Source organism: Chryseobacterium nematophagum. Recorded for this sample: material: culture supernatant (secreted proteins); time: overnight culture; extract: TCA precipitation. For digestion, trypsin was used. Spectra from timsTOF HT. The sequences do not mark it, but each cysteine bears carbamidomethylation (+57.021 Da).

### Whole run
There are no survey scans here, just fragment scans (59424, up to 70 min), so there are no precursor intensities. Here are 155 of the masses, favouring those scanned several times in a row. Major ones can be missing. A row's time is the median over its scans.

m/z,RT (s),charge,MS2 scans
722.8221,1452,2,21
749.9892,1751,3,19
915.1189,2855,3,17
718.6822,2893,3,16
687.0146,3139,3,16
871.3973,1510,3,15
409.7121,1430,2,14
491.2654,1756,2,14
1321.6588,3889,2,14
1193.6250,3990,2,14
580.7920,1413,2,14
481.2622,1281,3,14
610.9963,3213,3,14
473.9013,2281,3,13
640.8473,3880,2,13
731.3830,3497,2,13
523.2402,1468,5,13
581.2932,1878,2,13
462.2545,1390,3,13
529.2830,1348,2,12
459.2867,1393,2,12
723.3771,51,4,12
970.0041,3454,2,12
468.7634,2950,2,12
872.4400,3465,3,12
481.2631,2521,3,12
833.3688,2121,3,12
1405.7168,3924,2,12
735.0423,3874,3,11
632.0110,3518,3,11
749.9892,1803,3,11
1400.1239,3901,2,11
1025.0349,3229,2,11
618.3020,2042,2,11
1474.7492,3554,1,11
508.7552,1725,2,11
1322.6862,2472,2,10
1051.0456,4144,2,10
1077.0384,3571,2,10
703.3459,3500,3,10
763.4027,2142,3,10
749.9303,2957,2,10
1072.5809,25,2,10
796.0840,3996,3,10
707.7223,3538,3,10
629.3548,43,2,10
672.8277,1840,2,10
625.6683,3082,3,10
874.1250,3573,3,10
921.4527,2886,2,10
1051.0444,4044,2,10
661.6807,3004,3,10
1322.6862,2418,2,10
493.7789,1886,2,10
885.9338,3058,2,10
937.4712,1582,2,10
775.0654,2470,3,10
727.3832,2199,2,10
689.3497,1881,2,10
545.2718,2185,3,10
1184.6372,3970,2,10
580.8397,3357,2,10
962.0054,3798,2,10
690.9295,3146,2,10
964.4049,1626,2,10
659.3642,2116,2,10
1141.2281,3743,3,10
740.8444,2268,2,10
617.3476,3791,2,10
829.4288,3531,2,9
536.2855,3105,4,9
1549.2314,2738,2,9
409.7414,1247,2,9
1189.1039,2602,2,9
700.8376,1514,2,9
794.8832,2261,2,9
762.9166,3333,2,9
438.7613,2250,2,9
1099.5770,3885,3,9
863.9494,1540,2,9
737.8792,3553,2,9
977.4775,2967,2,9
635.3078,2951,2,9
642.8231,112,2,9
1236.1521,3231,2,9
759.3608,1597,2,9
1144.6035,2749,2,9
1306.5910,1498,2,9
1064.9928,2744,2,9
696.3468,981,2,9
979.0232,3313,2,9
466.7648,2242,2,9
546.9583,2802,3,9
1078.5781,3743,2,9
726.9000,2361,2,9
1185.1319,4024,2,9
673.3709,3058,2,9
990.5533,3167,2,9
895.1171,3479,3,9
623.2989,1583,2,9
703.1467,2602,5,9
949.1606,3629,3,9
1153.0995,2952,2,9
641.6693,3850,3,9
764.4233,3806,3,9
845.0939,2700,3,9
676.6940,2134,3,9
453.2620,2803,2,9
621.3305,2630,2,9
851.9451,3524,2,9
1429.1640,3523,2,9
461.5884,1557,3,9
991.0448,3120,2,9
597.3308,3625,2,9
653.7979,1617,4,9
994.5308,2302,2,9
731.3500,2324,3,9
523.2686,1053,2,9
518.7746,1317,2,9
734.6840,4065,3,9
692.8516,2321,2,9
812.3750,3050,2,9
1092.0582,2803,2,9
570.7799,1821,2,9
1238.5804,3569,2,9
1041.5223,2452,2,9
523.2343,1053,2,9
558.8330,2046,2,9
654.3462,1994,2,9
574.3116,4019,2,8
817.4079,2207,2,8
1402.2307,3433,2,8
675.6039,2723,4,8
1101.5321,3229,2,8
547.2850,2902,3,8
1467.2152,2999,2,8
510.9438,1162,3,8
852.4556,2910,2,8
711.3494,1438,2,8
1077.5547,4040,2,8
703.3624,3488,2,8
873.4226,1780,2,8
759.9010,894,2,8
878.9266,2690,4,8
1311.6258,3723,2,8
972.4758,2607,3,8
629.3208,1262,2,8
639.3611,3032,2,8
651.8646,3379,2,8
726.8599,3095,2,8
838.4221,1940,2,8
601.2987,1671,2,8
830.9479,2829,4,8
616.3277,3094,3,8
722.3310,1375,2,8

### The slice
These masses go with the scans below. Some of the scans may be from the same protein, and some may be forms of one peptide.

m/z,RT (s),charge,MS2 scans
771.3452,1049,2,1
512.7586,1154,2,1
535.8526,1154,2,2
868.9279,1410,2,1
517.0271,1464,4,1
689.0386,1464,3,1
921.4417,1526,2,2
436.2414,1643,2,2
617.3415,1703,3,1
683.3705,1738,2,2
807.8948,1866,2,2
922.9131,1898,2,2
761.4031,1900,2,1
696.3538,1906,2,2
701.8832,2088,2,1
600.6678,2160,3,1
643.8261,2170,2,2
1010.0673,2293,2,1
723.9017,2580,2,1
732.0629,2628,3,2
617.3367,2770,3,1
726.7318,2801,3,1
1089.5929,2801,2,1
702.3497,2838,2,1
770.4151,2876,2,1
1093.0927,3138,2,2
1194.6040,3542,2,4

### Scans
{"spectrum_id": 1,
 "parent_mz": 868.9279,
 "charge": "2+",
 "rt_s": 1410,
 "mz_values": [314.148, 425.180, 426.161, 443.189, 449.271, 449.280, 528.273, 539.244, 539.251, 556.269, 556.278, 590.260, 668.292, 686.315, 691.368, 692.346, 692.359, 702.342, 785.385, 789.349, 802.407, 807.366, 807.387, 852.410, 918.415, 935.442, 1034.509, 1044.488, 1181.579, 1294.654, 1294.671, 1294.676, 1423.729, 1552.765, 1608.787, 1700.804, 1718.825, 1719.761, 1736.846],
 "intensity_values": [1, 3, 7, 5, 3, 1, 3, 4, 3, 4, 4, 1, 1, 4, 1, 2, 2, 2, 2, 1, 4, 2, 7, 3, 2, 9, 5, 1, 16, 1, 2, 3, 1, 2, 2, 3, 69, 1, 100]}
Fragment matches:
449.27 y(4)+
692.36 y(6)+
807.39 y(7)+
935.44 y(8)+
1034.51 y(9)+
1181.58 y(10)+
1294.67 y(11)+
1608.79 y(14)+
314.15 b(3)+
443.19 b(4)+
556.27 b(5)+
802.41 b(7)+
918.42 y(8)-NH3+
425.18 b(4)-H2O+
426.16 b(4)-NH3+
539.24 b(5)-NH3+
686.32 b(6)-NH3+
785.39 b(7)-NH3+
1736.85 precursor+
Call: QGQEIFVQDNESSKK
Probability correct: 0.99

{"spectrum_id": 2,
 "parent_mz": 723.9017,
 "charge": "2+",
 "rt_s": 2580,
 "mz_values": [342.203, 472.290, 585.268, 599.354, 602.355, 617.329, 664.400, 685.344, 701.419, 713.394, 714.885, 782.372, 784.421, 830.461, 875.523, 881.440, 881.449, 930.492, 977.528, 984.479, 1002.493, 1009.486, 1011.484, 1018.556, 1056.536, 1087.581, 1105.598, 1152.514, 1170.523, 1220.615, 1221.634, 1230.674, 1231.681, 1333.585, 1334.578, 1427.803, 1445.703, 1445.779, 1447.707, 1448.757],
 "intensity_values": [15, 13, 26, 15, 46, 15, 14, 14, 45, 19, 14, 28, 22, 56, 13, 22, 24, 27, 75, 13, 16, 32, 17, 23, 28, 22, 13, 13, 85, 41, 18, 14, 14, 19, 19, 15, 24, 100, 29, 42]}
Fragment matches:
602.36 y(6)+
701.42 y(7)+
830.46 y(8)+
977.53 y(9)+
1105.60 y(10)+
1220.62 y(11)+
342.20 b(3)+
617.33 b(5)+
1087.58 y(10)-H2O+
714.89 precursor-H2O++
Call: IIDQFEVSASLPK
Probability correct: 0.99

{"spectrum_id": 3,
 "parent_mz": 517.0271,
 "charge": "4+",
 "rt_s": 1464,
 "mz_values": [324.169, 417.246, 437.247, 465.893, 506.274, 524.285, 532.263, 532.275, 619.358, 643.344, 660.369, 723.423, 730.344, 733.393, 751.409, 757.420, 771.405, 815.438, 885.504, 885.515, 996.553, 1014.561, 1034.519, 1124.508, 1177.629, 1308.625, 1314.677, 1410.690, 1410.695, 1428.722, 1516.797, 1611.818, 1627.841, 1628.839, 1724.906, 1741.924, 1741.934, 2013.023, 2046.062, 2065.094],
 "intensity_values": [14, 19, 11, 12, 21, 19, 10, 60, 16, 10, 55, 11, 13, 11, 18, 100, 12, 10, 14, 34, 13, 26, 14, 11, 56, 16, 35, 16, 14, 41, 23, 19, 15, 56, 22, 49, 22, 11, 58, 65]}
Fragment matches:
417.25 y(3)+
532.28 y(4)+
660.37 y(5)+
757.42 y(6)+
885.52 y(7)+
1014.56 y(8)+
1177.63 y(9)+
1314.68 y(10)+
1428.72 y(11)+
771.41 y(12)++
1628.84 y(13)+
1741.92 y(14)+
643.34 y(16)+++
324.17 b(3)+
437.25 b(4)+
524.29 b(5)+
751.41 b(7)+
996.55 y(8)-H2O+
1410.70 y(11)-H2O+
1611.82 y(13)-NH3+
1724.91 y(14)-NH3+
506.27 b(5)-H2O+
619.36 b(6)-H2O+
733.39 b(7)-H2O+
1516.80 b(13)-NH3+
2065.09 precursor+
Call: HSVISLNHYEKPKDELR
Probability correct: 0.99

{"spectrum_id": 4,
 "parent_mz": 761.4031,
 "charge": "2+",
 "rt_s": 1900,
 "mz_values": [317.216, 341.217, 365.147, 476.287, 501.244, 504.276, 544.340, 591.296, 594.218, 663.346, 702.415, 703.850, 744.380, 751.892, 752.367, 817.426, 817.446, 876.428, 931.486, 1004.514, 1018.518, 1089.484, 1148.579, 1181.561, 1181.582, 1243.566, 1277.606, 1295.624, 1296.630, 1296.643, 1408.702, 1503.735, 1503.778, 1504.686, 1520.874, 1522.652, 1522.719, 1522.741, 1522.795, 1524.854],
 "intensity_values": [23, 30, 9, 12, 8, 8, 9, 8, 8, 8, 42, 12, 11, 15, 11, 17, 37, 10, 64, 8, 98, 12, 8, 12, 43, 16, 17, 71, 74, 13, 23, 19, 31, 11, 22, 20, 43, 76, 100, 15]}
Fragment matches:
317.22 y(3)+
544.34 y(5)+
702.42 y(7)+
817.45 y(8)+
931.49 y(9)+
1018.52 y(10)+
1181.58 y(11)+
591.30 y(11)++
1295.62 y(12)+
1408.70 y(13)+
341.22 b(3)+
504.28 b(4)+
501.24 y(10)-NH3++
1277.61 y(12)-H2O+
1089.48 b(10)-NH3+
476.29 a(4)+
365.15 int. NYS
1296.63 y(12)+ isotope
Call: IINYSNDGTQVGLK
Probability correct: 0.99

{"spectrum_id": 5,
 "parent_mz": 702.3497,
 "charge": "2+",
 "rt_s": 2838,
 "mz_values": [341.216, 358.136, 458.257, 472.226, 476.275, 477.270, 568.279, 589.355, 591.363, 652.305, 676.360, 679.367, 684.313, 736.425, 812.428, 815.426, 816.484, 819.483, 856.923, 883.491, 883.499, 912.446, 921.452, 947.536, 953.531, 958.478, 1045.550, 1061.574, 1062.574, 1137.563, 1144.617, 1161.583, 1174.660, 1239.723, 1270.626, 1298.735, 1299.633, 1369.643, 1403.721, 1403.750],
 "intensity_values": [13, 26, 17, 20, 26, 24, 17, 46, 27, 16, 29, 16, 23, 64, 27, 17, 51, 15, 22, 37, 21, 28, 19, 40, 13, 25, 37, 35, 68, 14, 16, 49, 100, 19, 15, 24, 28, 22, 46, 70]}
Fragment matches:
476.28 y(4)+
589.36 y(5)+
736.43 y(6)+
883.49 y(7)+
1161.58 y(9)+
358.14 b(3)+
458.26 y(4)-H2O+
Call: NQDYFFLETVK
Probability correct: 0.99

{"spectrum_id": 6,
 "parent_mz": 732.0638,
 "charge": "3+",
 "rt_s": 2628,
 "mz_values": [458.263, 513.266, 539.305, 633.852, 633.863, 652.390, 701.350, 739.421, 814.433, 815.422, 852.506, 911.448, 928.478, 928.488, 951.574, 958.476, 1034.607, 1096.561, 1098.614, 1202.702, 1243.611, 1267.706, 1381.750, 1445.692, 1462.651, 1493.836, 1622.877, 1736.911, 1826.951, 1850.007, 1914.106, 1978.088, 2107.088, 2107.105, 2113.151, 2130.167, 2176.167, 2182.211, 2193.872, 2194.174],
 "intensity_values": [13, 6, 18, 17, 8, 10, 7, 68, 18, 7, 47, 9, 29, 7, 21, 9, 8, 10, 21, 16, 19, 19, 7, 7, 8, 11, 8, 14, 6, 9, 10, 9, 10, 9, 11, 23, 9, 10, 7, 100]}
Fragment matches:
539.31 y(4)+
652.39 y(5)+
739.42 y(6)+
852.51 y(7)+
951.57 y(8)+
1098.61 y(9)+
633.85 y(11)++
1493.84 y(13)+
1622.88 y(14)+
1736.91 y(15)+
1850.01 y(16)+
1978.09 y(17)+
458.26 b(4)+
701.35 b(6)+
814.43 b(7)+
928.48 b(8)+
513.27 b(9)++
1096.56 b(10)+
1243.61 b(11)+
1034.61 y(9)-CH4SO+
1202.70 y(11)-CH4SO+
1914.11 y(17)-CH4SO+
911.45 b(8)-NH3+
2194.17 precursor+
Call: TDKINELNPAM[+15.9949]VISLHINR
Probability correct: 0.99

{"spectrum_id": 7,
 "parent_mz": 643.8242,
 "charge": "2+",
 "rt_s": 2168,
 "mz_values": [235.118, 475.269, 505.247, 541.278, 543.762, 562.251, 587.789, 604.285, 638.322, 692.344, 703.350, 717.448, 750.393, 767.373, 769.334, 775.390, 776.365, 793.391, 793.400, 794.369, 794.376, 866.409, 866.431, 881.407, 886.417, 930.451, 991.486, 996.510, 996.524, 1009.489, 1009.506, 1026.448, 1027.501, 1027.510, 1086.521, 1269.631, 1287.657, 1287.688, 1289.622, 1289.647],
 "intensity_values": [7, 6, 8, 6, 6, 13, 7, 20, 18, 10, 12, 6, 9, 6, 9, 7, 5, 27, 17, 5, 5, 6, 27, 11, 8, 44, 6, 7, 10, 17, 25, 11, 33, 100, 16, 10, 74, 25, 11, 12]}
Fragment matches:
638.32 y(6)+
866.43 y(8)+
1086.52 y(10)+
543.76 y(10)++
794.37 b(7)-H2O+
Call: SIGYDIYTAAGR
Probability correct: 0.90

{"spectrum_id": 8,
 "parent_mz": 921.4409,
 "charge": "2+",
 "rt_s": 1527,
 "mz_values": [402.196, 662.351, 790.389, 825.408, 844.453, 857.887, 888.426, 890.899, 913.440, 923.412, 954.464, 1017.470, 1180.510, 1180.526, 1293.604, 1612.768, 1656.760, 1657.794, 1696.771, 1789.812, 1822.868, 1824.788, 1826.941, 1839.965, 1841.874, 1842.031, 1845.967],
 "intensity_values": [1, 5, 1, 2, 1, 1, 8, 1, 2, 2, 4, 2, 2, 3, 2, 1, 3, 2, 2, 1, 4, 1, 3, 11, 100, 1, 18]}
Fragment matches:
888.43 y(7)+
1017.47 y(8)+
1180.53 y(9)+
1293.60 y(10)+
1656.76 y(13)+
402.20 b(4)+
662.35 b(6)+
825.41 b(7)+
954.46 b(8)+
1841.87 precursor+
Call: GKSEFIYEPHQYSEK
Probability correct: 0.90

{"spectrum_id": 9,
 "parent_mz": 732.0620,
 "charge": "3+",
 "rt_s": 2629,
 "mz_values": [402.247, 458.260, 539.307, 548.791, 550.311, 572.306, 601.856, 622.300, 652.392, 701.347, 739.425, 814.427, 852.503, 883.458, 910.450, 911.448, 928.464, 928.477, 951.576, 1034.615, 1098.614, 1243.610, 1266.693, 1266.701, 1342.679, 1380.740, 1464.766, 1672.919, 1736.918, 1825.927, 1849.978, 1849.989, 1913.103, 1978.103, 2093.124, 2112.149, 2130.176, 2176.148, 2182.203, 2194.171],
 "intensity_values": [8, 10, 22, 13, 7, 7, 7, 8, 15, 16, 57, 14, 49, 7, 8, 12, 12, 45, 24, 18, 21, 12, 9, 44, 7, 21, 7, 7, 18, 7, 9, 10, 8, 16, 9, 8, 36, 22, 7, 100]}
Same precursor as scan 6 and at about the same time. Recurring here: that scan's y(5)+, y(6)+, y(7)+, y(8)+, y(9)+, y(15)+, y(16)+ and y(17)+.
Fragment matches:
402.25 y(3)+
539.31 y(4)+
652.39 y(5)+
739.43 y(6)+
852.50 y(7)+
951.58 y(8)+
1098.61 y(9)+
1266.70 y(11)+
1380.74 y(12)+
1736.92 y(15)+
1849.99 y(16)+
1978.10 y(17)+
2093.12 y(18)+
458.26 b(4)+
572.31 b(5)+
701.35 b(6)+
814.43 b(7)+
928.48 b(8)+
548.79 b(10)++
1243.61 b(11)+
622.30 b(11)++
1342.68 b(12)+
1034.62 y(9)-CH4SO+
1672.92 y(15)-CH4SO+
910.45 b(8)-H2O+
911.45 b(8)-NH3+
2194.17 precursor+
Call: TDKINELNPAM[+15.9949]VISLHINR
Probability correct: 0.99

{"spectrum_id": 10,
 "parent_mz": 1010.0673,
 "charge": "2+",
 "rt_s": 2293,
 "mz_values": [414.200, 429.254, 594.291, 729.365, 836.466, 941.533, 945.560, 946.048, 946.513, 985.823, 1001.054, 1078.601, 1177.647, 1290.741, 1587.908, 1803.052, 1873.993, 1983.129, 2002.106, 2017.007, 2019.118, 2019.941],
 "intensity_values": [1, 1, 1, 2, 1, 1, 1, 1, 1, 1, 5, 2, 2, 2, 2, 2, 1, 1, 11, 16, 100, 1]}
Fragment matches:
836.47 y(7)+
1078.60 y(9)+
1177.65 y(10)+
1290.74 y(11)+
1587.91 y(14)+
1803.05 y(16)+
729.37 b(7)+
941.53 b(9)+
414.20 b(4)-H2O+
1001.05 precursor-H2O++
2019.12 precursor+
Call: ESKSPTVLVELGYINNKK
Probability correct: 0.90

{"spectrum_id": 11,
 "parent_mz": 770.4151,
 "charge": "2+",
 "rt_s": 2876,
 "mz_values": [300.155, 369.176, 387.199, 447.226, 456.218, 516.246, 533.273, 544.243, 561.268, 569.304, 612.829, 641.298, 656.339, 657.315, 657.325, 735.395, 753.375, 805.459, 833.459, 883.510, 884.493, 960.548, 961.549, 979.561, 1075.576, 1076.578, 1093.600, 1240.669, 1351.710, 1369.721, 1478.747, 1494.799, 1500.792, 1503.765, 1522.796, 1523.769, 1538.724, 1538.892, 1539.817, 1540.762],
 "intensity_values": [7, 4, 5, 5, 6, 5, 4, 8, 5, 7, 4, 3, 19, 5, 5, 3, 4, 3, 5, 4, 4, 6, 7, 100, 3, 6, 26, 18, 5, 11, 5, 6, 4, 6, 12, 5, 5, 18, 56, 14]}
Fragment matches:
456.22 y(4)+
569.30 y(5)+
656.34 y(6)+
979.56 y(9)+
1093.60 y(10)+
1240.67 y(11)+
1369.72 y(12)+
300.16 b(3)+
447.23 b(4)+
561.27 b(5)+
884.49 b(8)+
961.55 y(9)-H2O+
1076.58 y(10)-NH3+
1351.71 y(12)-H2O+
544.24 b(5)-NH3+
641.30 b(6)-NH3+
533.27 a(5)+
1539.82 precursor+
Call: GLEFNPLLSIDGHK
Probability correct: 0.99

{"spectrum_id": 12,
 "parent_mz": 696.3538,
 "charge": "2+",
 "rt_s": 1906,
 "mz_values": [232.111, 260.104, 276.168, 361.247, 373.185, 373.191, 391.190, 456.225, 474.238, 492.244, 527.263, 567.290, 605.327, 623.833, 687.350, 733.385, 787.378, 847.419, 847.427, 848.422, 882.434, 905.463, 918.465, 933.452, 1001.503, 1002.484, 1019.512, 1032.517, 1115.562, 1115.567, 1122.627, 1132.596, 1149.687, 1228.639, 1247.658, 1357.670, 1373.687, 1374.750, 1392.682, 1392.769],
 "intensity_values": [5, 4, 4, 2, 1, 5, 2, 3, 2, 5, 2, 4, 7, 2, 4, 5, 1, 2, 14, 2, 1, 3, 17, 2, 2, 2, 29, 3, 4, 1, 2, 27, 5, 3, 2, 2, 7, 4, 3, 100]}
Fragment matches:
276.17 y(2)+
391.19 y(3)+
492.24 y(4)+
605.33 y(5)+
733.39 y(6)+
847.43 y(7)+
918.47 y(8)+
1019.51 y(9)+
1132.60 y(10)+
260.10 b(2)+
373.19 b(3)+
474.24 b(4)+
787.38 b(7)+
1001.50 b(9)+
373.19 y(3)-H2O+
1002.48 y(9)-NH3+
1115.57 y(10)-NH3+
456.23 b(4)-H2O+
527.26 b(5)-H2O+
232.11 a(2)+
687.35 precursor-H2O++
Call: CVLTANQLTDTR
Probability correct: 0.99

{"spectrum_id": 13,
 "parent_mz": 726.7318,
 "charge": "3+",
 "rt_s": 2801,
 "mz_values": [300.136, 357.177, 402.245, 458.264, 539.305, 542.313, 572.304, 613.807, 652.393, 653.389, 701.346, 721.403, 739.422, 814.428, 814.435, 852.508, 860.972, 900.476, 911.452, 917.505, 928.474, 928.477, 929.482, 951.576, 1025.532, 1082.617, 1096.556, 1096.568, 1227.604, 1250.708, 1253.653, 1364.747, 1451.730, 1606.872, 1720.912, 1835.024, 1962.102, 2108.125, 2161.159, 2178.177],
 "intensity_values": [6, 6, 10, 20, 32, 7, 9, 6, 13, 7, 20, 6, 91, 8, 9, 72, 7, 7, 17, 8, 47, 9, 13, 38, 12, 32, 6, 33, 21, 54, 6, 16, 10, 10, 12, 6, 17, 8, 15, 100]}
Against scan 9, the neutral mass is about 15.99 Da lighter. Recurring here: that scan's b(7)+, b(8)+, y(3)+, y(4)+, y(5)+, y(6)+, y(7)+ and y(8)+. Shifted by that mass: that scan's b(11)+ to 1227.60, y(9)+ to 1082.62, y(11)+ to 1250.71, y(12)+ to 1364.75, y(15)+ to 1720.91.
Fragment matches:
402.25 y(3)+
539.31 y(4)+
652.39 y(5)+
739.42 y(6)+
852.51 y(7)+
951.58 y(8)+
1082.62 y(9)+
1250.71 y(11)+
1364.75 y(12)+
1606.87 y(14)+
1720.91 y(15)+
860.97 y(15)++
917.51 y(16)++
1962.10 y(17)+
458.26 b(4)+
572.30 b(5)+
701.35 b(6)+
814.43 b(7)+
928.47 b(8)+
1025.53 b(9)+
1096.57 b(10)+
1227.60 b(11)+
721.40 y(6)-H2O+
911.45 b(8)-NH3+
900.48 a(8)+
2178.18 precursor+
300.14 int. PAM
357.18 int. INE
929.48 b(8)+ isotope
Call: TDKINELNPAMVISLHINR
Probability correct: 0.99

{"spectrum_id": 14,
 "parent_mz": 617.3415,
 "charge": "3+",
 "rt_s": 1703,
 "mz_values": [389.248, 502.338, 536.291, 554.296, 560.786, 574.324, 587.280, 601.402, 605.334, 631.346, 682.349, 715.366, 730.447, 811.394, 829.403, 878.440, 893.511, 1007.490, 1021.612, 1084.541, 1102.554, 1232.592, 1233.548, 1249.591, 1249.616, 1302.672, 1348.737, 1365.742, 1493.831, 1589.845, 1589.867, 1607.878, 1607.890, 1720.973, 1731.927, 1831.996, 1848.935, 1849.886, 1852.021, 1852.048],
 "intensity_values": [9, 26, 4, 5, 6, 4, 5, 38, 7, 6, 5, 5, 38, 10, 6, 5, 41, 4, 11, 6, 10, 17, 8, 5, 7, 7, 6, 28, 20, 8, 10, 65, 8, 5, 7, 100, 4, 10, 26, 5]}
Fragment matches:
389.25 y(3)+
502.34 y(4)+
601.40 y(5)+
730.45 y(6)+
893.51 y(7)+
1021.61 y(8)+
1365.74 y(11)+
1493.83 y(12)+
1607.88 y(13)+
1720.97 y(14)+
574.32 y(14)+++
829.40 b(7)+
560.79 b(9)++
1249.62 b(10)+
631.35 y(10)-NH3++
1348.74 y(11)-NH3+
1589.87 y(13)-H2O+
554.30 b(5)-H2O+
682.35 b(6)-H2O+
811.39 b(7)-H2O+
1102.55 b(9)-H2O+
1232.59 b(10)-NH3+
Call: EINKSQEKYEVLLTR
Probability correct: 0.50
Other possibilities: EINKSQEKYEVILTR (confidence 0.50)
The I/L forms fit the peaks equally well.

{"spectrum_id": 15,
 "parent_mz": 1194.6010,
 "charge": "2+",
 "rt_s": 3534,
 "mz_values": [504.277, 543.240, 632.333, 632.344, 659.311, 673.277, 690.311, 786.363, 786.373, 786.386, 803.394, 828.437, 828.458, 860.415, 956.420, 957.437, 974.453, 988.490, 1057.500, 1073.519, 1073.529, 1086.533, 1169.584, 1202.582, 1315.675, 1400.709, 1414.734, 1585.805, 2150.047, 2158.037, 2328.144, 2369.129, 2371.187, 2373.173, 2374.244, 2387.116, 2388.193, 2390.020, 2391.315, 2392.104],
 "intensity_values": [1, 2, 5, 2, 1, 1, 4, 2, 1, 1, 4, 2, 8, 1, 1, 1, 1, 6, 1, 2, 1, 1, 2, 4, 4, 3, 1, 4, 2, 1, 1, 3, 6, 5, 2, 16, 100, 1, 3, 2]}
Fragment matches:
504.28 y(4)+
632.33 y(6)+
828.46 y(8)+
988.49 y(9)+
1202.58 y(11)+
1315.68 y(12)+
1414.73 y(13)+
1585.81 y(15)+
543.24 b(5)+
690.31 b(6)+
803.39 b(7)+
860.42 b(8)+
974.45 b(9)+
1073.53 b(10)+
1400.71 b(13)+
673.28 b(6)-NH3+
786.36 b(7)-NH3+
957.44 b(9)-NH3+
1169.58 b(11)-NH3+
2388.19 precursor+
Call: ALDNEFIGNVIDVCPVGALTDR
Probability correct: 0.99

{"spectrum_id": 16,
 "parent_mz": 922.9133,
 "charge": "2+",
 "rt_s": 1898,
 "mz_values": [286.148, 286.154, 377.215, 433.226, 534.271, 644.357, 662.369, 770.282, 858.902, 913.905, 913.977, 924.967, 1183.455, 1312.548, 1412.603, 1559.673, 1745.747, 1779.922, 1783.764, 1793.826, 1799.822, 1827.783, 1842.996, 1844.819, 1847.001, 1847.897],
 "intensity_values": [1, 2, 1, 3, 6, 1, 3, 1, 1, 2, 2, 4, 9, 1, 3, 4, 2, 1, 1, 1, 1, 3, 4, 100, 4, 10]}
Fragment matches:
770.28 y(6)+
1183.46 y(10)+
1412.60 y(12)+
1559.67 y(13)+
1745.75 y(14)+
286.15 b(2)+
433.23 b(3)+
534.27 b(4)+
662.37 b(5)+
644.36 b(5)-H2O+
913.91 precursor-H2O++
1844.82 precursor+
Call: VWFTKPMNASCTCDK
Probability correct: 0.90

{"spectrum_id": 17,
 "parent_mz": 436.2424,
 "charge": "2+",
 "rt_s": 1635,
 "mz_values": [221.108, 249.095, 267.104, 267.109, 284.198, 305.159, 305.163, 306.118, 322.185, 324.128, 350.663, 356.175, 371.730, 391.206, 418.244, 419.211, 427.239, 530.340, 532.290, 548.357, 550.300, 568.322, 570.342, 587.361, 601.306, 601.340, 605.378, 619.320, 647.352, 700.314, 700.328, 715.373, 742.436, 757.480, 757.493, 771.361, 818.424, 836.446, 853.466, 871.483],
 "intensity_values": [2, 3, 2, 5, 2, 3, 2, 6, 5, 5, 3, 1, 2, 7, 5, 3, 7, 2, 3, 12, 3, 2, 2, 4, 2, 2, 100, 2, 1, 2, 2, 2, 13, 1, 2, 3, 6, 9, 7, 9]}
Fragment matches:
322.19 y(2)+
548.36 y(4)+
605.38 y(5)+
742.44 y(6)+
267.11 b(2)+
324.13 b(3)+
550.30 b(5)+
305.16 y(2)-NH3+
418.24 y(3)-NH3+
249.10 b(2)-H2O+
306.12 b(3)-H2O+
532.29 b(5)-H2O+
427.24 precursor-H2O++
871.48 precursor+
284.20 int. GIL
Call: EHGILFR
Probability correct: 0.99

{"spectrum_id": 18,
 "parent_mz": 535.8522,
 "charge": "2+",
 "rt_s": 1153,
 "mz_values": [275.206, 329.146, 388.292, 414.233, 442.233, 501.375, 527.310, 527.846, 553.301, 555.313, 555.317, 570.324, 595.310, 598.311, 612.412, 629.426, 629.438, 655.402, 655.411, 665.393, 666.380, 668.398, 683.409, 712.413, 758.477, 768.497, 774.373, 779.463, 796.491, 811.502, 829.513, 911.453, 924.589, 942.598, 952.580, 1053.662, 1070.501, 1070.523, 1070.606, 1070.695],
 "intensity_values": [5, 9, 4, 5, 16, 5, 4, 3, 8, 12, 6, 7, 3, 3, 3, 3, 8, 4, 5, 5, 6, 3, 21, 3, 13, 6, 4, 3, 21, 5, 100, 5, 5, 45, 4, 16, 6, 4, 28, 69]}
Fragment matches:
275.21 y(2)+
388.29 y(3)+
501.38 y(4)+
629.44 y(5)+
758.48 y(6)+
829.51 y(7)+
942.60 y(8)+
570.32 b(5)+
683.41 b(6)+
796.49 b(7)+
924.59 b(8)+
612.41 y(5)-NH3+
811.50 y(7)-H2O+
553.30 b(5)-NH3+
665.39 b(6)-H2O+
666.38 b(6)-NH3+
779.46 b(7)-NH3+
655.41 a(6)+
768.50 a(7)+
1070.70 precursor+
329.15 int. AEQ
442.23 int. IAEQ
Call: KIAEQIIKK
Probability correct: 0.99

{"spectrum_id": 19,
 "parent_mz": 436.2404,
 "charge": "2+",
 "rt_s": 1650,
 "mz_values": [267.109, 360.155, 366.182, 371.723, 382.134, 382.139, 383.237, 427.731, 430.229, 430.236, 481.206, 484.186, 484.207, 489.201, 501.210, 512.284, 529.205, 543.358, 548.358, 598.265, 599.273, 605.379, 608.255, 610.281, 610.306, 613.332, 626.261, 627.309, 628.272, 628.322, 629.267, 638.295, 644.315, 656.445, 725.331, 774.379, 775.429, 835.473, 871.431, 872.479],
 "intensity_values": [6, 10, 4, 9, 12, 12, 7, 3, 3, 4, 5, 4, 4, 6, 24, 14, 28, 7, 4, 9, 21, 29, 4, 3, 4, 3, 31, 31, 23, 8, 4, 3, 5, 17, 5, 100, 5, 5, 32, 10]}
The same precursor as scan 17 and at about the same time. The peaks in common include scan 17's b(2)+, y(4)+ and y(5)+.
Fragment matches:
548.36 y(4)+
605.38 y(5)+
371.72 y(6)++
267.11 b(2)+
427.73 precursor-NH3++
Call: EHGILFR
Probability correct: 0.90

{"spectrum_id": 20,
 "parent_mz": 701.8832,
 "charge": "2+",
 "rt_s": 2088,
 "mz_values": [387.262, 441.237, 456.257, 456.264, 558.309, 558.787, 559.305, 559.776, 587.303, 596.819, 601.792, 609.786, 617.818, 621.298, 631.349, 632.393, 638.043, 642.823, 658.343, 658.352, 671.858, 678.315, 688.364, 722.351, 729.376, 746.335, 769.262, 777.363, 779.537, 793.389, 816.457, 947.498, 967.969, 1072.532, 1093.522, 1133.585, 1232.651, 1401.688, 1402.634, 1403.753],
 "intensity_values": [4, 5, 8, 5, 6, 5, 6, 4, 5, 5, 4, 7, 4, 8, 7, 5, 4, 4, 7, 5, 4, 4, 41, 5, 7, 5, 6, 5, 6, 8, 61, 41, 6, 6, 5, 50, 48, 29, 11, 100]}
Fragment matches:
631.35 y(5)+
688.36 y(6)+
816.46 y(7)+
947.50 y(8)+
1133.59 y(9)+
1232.65 y(10)+
456.26 b(4)+
587.30 b(5)+
558.79 y(9)-NH3++
559.31 a(5)+
Call: AVVWMKGDEIVR
Probability correct: 0.99

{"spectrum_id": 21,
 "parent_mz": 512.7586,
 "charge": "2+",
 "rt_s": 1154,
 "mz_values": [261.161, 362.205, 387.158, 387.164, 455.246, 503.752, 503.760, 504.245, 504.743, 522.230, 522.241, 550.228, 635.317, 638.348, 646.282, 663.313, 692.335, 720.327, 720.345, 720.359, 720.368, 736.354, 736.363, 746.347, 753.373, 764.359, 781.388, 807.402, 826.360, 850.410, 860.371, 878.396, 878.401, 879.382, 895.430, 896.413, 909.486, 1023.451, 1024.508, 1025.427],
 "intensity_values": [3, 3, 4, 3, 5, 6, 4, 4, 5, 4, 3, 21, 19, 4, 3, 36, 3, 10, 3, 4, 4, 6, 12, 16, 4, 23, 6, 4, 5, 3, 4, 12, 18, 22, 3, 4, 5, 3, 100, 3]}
Fragment matches:
261.16 y(2)+
362.21 y(3)+
638.35 y(5)+
753.37 y(6)+
909.49 y(7)+
455.25 y(7)++
387.16 b(3)+
550.23 b(4)+
663.31 b(5)+
764.36 b(6)+
878.40 b(7)+
736.35 y(6)-NH3+
646.28 b(5)-NH3+
746.35 b(6)-H2O+
522.23 a(4)+
635.32 a(5)+
736.36 a(6)+
850.41 a(7)+
503.75 precursor-H2O++
504.25 precursor-NH3++
1024.51 precursor+
504.74 precursor-NH3++ isotope
Call: DRDYLTNK
Probability correct: 0.99

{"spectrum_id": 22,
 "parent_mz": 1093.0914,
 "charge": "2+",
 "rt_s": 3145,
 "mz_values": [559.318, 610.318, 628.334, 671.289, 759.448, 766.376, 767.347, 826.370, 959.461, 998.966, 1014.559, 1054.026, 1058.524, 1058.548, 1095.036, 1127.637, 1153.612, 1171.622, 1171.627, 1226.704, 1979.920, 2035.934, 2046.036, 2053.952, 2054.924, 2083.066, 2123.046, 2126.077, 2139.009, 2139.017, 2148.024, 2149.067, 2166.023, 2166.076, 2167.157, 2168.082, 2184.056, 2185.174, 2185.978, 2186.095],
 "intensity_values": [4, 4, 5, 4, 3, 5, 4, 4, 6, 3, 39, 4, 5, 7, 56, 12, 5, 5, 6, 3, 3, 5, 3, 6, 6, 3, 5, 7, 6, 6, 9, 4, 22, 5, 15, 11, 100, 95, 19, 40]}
Fragment matches:
559.32 y(5)+
759.45 y(7)+
1014.56 y(10)+
1127.64 y(11)+
1226.70 y(12)+
628.33 b(6)+
959.46 b(9)+
1058.55 b(10)+
1171.62 b(11)+
610.32 b(6)-H2O+
1153.61 b(11)-H2O+
2185.17 precursor+
Call: ITIDGQTTEVLPGTSILEAAR
Probability correct: 0.90

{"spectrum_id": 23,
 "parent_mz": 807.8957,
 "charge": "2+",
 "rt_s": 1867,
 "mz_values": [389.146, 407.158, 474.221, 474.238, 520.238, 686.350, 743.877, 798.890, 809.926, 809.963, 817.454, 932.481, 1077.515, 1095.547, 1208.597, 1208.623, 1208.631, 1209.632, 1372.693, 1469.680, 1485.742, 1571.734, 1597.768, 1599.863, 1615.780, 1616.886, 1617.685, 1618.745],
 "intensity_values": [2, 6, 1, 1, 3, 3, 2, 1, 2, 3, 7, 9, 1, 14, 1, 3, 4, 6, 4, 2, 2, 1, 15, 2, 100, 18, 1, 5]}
Fragment matches:
817.45 y(7)+
932.48 y(8)+
1095.55 y(9)+
1208.62 y(10)+
686.35 y(11)++
1485.74 y(12)+
407.16 b(3)+
520.24 b(4)+
389.15 b(3)-H2O+
798.89 precursor-H2O++
Call: ENYIYDSANRLEK
Probability correct: 0.99

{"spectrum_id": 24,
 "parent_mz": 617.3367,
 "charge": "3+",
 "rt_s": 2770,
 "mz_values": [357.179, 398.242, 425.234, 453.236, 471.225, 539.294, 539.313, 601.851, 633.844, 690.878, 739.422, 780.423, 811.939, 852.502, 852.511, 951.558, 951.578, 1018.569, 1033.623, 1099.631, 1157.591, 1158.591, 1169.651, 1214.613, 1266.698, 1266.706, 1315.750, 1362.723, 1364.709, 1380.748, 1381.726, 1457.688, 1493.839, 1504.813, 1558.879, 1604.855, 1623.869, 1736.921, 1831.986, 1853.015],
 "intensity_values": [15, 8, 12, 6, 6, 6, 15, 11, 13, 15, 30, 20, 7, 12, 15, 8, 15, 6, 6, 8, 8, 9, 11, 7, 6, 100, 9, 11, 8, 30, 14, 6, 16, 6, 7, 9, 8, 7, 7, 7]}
Relative to scan 9, the neutral mass is about 344.18 Da lighter. The peaks in common include scan 9's y(4)+, y(6)+, y(7)+, y(8)+, y(11)+, y(12)+ and y(15)+. Shifted by that mass: scan 9's b(6)+ to 357.18 (b(3)+ here).
Fragment matches:
539.31 y(4)+
739.42 y(6)+
852.50 y(7)+
951.58 y(8)+
1169.65 y(10)+
1266.70 y(11)+
633.84 y(11)++
1380.75 y(12)+
690.88 y(12)++
1493.84 y(13)+
811.94 y(14)++
1736.92 y(15)+
357.18 b(3)+
1362.72 y(12)-H2O+
1558.88 y(14)-CH4SO+
1604.86 y(14)-H2O+
453.24 b(4)-NH3+
471.23 int. NELN
Call: INELNPAM[+15.9949]VISLHINR
Probability correct: 0.99

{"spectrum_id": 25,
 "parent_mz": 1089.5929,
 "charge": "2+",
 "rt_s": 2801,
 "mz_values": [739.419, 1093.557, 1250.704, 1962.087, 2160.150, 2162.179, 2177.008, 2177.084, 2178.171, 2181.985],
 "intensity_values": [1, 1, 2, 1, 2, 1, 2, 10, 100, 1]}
The same neutral mass as scan 13, in a different charge state and at about the same time. Recurring here: scan 13's y(6)+, y(11)+ and y(17)+.
Fragment matches:
739.42 y(6)+
1250.70 y(11)+
1962.09 y(17)+
2178.17 precursor+
Call: TDKINELNPAMVISLHINR
Probability correct: 0.60

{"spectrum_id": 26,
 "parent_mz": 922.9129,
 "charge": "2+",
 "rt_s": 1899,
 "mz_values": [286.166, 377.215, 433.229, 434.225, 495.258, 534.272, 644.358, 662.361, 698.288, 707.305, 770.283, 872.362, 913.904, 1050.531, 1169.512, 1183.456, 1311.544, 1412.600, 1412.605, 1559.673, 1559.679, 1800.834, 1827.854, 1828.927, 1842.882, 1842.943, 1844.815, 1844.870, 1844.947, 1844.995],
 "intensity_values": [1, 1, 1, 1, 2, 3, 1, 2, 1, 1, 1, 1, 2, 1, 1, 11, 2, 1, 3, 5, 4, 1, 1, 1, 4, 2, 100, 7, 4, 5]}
Same precursor as scan 16 and at about the same time. Recurring here: that scan's b(3)+, b(4)+, b(5)+, y(6)+, y(10)+, y(12)+ and y(13)+.
Fragment matches:
770.28 y(6)+
1183.46 y(10)+
1311.54 y(11)+
1412.60 y(12)+
1559.67 y(13)+
433.23 b(3)+
534.27 b(4)+
662.36 b(5)+
698.29 y(12)-NH3++
644.36 b(5)-H2O+
913.90 precursor-H2O++
1844.82 precursor+
Call: VWFTKPMNASCTCDK
Probability correct: 0.90

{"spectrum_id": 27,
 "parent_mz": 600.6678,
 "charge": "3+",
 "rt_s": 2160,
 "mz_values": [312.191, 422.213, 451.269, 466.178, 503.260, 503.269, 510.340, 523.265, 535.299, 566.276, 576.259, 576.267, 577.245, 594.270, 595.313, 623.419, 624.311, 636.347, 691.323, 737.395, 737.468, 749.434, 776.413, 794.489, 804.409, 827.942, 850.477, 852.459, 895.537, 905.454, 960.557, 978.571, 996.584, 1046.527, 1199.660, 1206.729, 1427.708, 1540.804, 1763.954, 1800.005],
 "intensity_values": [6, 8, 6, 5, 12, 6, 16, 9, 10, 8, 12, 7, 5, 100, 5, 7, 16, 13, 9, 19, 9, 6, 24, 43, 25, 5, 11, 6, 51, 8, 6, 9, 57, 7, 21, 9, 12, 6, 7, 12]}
Fragment matches:
510.34 y(4)+
623.42 y(5)+
737.47 y(6)+
794.49 y(7)+
895.54 y(8)+
996.58 y(9)+
1206.73 y(11)+
594.27 b(5)+
691.32 b(6)+
804.41 b(7)+
905.45 b(8)+
1427.71 b(13)+
1540.80 b(14)+
978.57 y(9)-H2O+
827.94 y(15)-NH3++
576.26 b(5)-H2O+
577.25 b(5)-NH3+
523.27 b(10)-H2O++
566.28 a(5)+
776.41 a(7)+
312.19 int. PIT
422.21 int. GNLH
466.18 int. FGTC
Call: KFGTCPITTGNLHILK
Probability correct: 0.99

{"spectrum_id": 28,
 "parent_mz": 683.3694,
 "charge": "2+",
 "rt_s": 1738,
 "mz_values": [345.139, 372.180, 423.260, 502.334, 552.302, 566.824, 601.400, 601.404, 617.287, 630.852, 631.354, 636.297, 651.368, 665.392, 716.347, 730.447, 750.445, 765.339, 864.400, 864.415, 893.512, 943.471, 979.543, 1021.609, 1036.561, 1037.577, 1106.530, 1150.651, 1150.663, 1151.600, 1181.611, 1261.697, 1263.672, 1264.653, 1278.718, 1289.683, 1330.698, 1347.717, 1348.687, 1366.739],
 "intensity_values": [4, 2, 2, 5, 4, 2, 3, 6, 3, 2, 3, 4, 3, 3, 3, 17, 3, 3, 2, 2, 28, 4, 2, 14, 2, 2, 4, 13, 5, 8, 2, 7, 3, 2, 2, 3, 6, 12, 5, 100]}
Fragment matches:
502.33 y(4)+
601.40 y(5)+
730.45 y(6)+
893.51 y(7)+
1021.61 y(8)+
1150.65 y(9)+
1278.72 y(10)+
345.14 b(3)+
636.30 b(5)+
765.34 b(6)+
864.42 b(7)+
566.82 y(9)-H2O++
1261.70 y(10)-NH3+
630.85 y(10)-H2O++
631.35 y(10)-NH3++
Call: SQEKYEVLLTR
Probability correct: 0.50
Other possibilities: SQEKYEVILTR (confidence 0.50)
The I/L forms fit the peaks equally well.
Likely interfering peptide: GKDSTQVVEYLK, charge 2, m/z 683.87; its peaks: y(3)+ 423.26, y(4)+ 552.30, b(6)+ 617.29, y(5)+ 651.37, y(6)+ 750.45, y(8)+ 979.54, y(10)+ 1181.61

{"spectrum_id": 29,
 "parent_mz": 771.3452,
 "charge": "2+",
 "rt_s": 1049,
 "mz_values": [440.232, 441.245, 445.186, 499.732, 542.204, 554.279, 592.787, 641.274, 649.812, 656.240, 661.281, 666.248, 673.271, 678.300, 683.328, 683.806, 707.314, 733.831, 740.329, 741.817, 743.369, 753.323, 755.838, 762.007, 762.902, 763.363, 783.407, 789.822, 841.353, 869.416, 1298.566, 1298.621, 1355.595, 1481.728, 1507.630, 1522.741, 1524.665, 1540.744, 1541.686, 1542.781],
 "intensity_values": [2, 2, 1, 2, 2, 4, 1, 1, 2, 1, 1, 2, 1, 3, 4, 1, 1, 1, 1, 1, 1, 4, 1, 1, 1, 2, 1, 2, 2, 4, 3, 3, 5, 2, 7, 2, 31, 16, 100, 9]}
Fragment matches:
440.23 y(3)+
554.28 y(4)+
683.33 y(5)+
869.42 y(7)+
1298.57 y(11)+
1355.60 y(12)+
678.30 y(12)++
445.19 b(4)+
673.27 b(6)+
641.27 y(11)-NH3++
542.20 b(5)-NH3+
656.24 b(6)-NH3+
841.35 b(8)-H2O+
Call: WGNSNNSVENHQR
Probability correct: 0.90

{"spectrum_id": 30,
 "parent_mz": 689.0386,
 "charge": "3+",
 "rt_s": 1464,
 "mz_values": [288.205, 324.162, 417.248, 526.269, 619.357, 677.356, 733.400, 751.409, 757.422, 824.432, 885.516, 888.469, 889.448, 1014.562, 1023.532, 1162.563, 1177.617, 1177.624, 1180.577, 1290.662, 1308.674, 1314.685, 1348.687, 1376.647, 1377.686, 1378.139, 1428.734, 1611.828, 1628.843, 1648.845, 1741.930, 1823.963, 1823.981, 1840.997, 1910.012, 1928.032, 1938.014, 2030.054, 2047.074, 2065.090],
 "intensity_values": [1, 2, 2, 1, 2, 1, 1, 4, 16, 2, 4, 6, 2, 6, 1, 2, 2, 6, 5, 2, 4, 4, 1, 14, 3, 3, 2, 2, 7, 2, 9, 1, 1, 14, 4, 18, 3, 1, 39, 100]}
Same neutral mass as scan 3, at another charge and at about the same time. The peaks in common include scan 3's y(6)+, y(7)+, y(8)+, y(9)+, y(10)+, y(11)+, y(13)+ and y(14)+.
Fragment matches:
288.21 y(2)+
417.25 y(3)+
757.42 y(6)+
885.52 y(7)+
1014.56 y(8)+
1177.62 y(9)+
1314.69 y(10)+
1428.73 y(11)+
1628.84 y(13)+
1741.93 y(14)+
1841.00 y(15)+
1928.03 y(16)+
751.41 b(7)+
888.47 b(8)+
526.27 b(9)++
1180.58 b(10)+
1308.67 b(11)+
1648.85 b(14)+
889.45 b(15)++
1611.83 y(13)-NH3+
1823.96 y(15)-NH3+
1910.01 y(16)-H2O+
619.36 b(6)-H2O+
733.40 b(7)-H2O+
1162.56 b(10)-H2O+
1290.66 b(11)-H2O+
2065.09 precursor+
Call: HSVISLNHYEKPKDELR
Probability correct: 0.99

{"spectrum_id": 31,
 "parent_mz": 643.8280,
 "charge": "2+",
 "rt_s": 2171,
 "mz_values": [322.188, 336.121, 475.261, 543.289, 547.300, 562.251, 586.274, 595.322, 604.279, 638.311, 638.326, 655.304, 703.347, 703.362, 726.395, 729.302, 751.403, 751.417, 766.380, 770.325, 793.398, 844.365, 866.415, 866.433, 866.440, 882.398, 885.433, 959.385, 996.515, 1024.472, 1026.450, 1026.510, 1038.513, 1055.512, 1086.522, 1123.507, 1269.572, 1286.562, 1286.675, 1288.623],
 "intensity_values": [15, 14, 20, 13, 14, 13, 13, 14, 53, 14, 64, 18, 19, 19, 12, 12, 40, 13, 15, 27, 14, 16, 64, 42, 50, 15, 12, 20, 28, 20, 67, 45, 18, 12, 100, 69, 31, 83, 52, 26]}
Same precursor as scan 7 and at about the same time. The peaks in common include scan 7's y(6)+, y(8)+ and y(10)+.
Fragment matches:
475.26 y(5)+
638.33 y(6)+
751.40 y(7)+
866.44 y(8)+
1086.52 y(10)+
1055.51 b(10)+
336.12 int. GYD
Call: SIGYDIYTAAGR
Probability correct: 0.99

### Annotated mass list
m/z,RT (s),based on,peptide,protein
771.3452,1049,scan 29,WGNSNNSVENHQR,RHS repeat protein (A0A3M7L862)
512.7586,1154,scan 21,DRDYLTNK,N-acetylmuramoyl-L-alanine amidase (A0A3M7LB26)
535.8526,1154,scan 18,KIAEQIIKK,N-acetylmuramoyl-L-alanine amidase (A0A3M7LB26)
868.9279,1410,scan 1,QGQEIFVQDNESSKK,N-acetylmuramoyl-L-alanine amidase (A0A3M7LB26)
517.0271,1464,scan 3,HSVISLNHYEKPKDELR,Fe-S-binding domain-containing protein (A0A3M7LC55)
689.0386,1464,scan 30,HSVISLNHYEKPKDELR,Fe-S-binding domain-containing protein (A0A3M7LC55)
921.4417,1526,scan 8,GKSEFIYEPHQYSEK,RHS repeat protein (A0A3M7L862)
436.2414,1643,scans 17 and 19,EHGILFR,Fe-S-binding domain-containing protein (A0A3M7LC55)
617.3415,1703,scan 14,EINKSQEKYEVLLTR (I or L uncertain),N-acetylmuramoyl-L-alanine amidase (A0A3M7LB26)
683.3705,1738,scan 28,SQEKYEVLLTR (I or L uncertain),N-acetylmuramoyl-L-alanine amidase (A0A3M7LB26)
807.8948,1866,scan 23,ENYIYDSANRLEK,RHS repeat protein (A0A3M7L862)
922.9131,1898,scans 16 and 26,VWFTKPMNASCTCDK,Fe-S-binding domain-containing protein (A0A3M7LC55)
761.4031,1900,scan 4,IINYSNDGTQVGLK,RHS repeat protein (A0A3M7L862)
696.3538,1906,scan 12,CVLTANQLTDTR,Fe-S-binding domain-containing protein (A0A3M7LC55)
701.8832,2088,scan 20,AVVWMKGDEIVR,Fe-S-binding domain-containing protein (A0A3M7LC55)
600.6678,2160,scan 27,KFGTCPITTGNLHILK,N-acetylmuramoyl-L-alanine amidase (A0A3M7LB26)
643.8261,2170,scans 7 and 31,SIGYDIYTAAGR,Aerolysin family beta-barrel pore-forming toxin (A0A3M7L8C0)
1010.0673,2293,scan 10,ESKSPTVLVELGYINNKK,N-acetylmuramoyl-L-alanine amidase (A0A3M7LB26)
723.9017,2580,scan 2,IIDQFEVSASLPK,Aerolysin family beta-barrel pore-forming toxin (A0A3M7L8C0)
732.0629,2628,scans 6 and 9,TDKINELNPAM[+15.9949]VISLHINR,N-acetylmuramoyl-L-alanine amidase (A0A3M7LB26)
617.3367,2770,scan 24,INELNPAM[+15.9949]VISLHINR,N-acetylmuramoyl-L-alanine amidase (A0A3M7LB26)
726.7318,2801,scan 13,TDKINELNPAMVISLHINR,N-acetylmuramoyl-L-alanine amidase (A0A3M7LB26)
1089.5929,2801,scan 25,TDKINELNPAMVISLHINR (uncertain),"N-acetylmuramoyl-L-alanine amidase (A0A3M7LB26), if the peptide is right"
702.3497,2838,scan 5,NQDYFFLETVK,RHS repeat protein (A0A3M7L862)
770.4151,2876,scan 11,GLEFNPLLSIDGHK,Aerolysin family beta-barrel pore-forming toxin (A0A3M7L8C0)
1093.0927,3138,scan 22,ITIDGQTTEVLPGTSILEAAR,Fe-S-binding domain-containing protein (A0A3M7LC55)
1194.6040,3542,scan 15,ALDNEFIGNVIDVCPVGALTDR,Fe-S-binding domain-containing protein (A0A3M7LC55)

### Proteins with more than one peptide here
- Scans 1, 6, 9, 10, 13, 14, 18, 21, 24, 27 and 28: 9 peptides of N-acetylmuramoyl-L-alanine amidase (D1632_06280, A0A3M7LB26). These scans cover residues 60-74, 86-104 and 113-176 of its 193 residues. Scan 25 may belong here too.
- Scans 2, 7, 11 and 31: 3 peptides of Aerolysin family beta-barrel pore-forming toxin (D1632_11525, A0A3M7L8C0). These scans cover residues 39-51, 77-88 and 104-117 of its 317 residues.
- Scans 3, 12, 15, 16, 17, 19, 20, 22, 26 and 30: 7 peptides of Fe-S-binding domain-containing protein (D1632_05255, A0A3M7LC55). These scans cover residues 10-30, 170-188, 201-222, 230-244, 249-260 and 300-316 of its 332 residues.
- Scans 4, 5, 8, 23 and 29: 5 peptides of RHS repeat protein (D1632_15390, A0A3M7L862). These scans cover residues 347-359, 424-434, 522-536, 564-577 and 984-996 of its 1014 residues.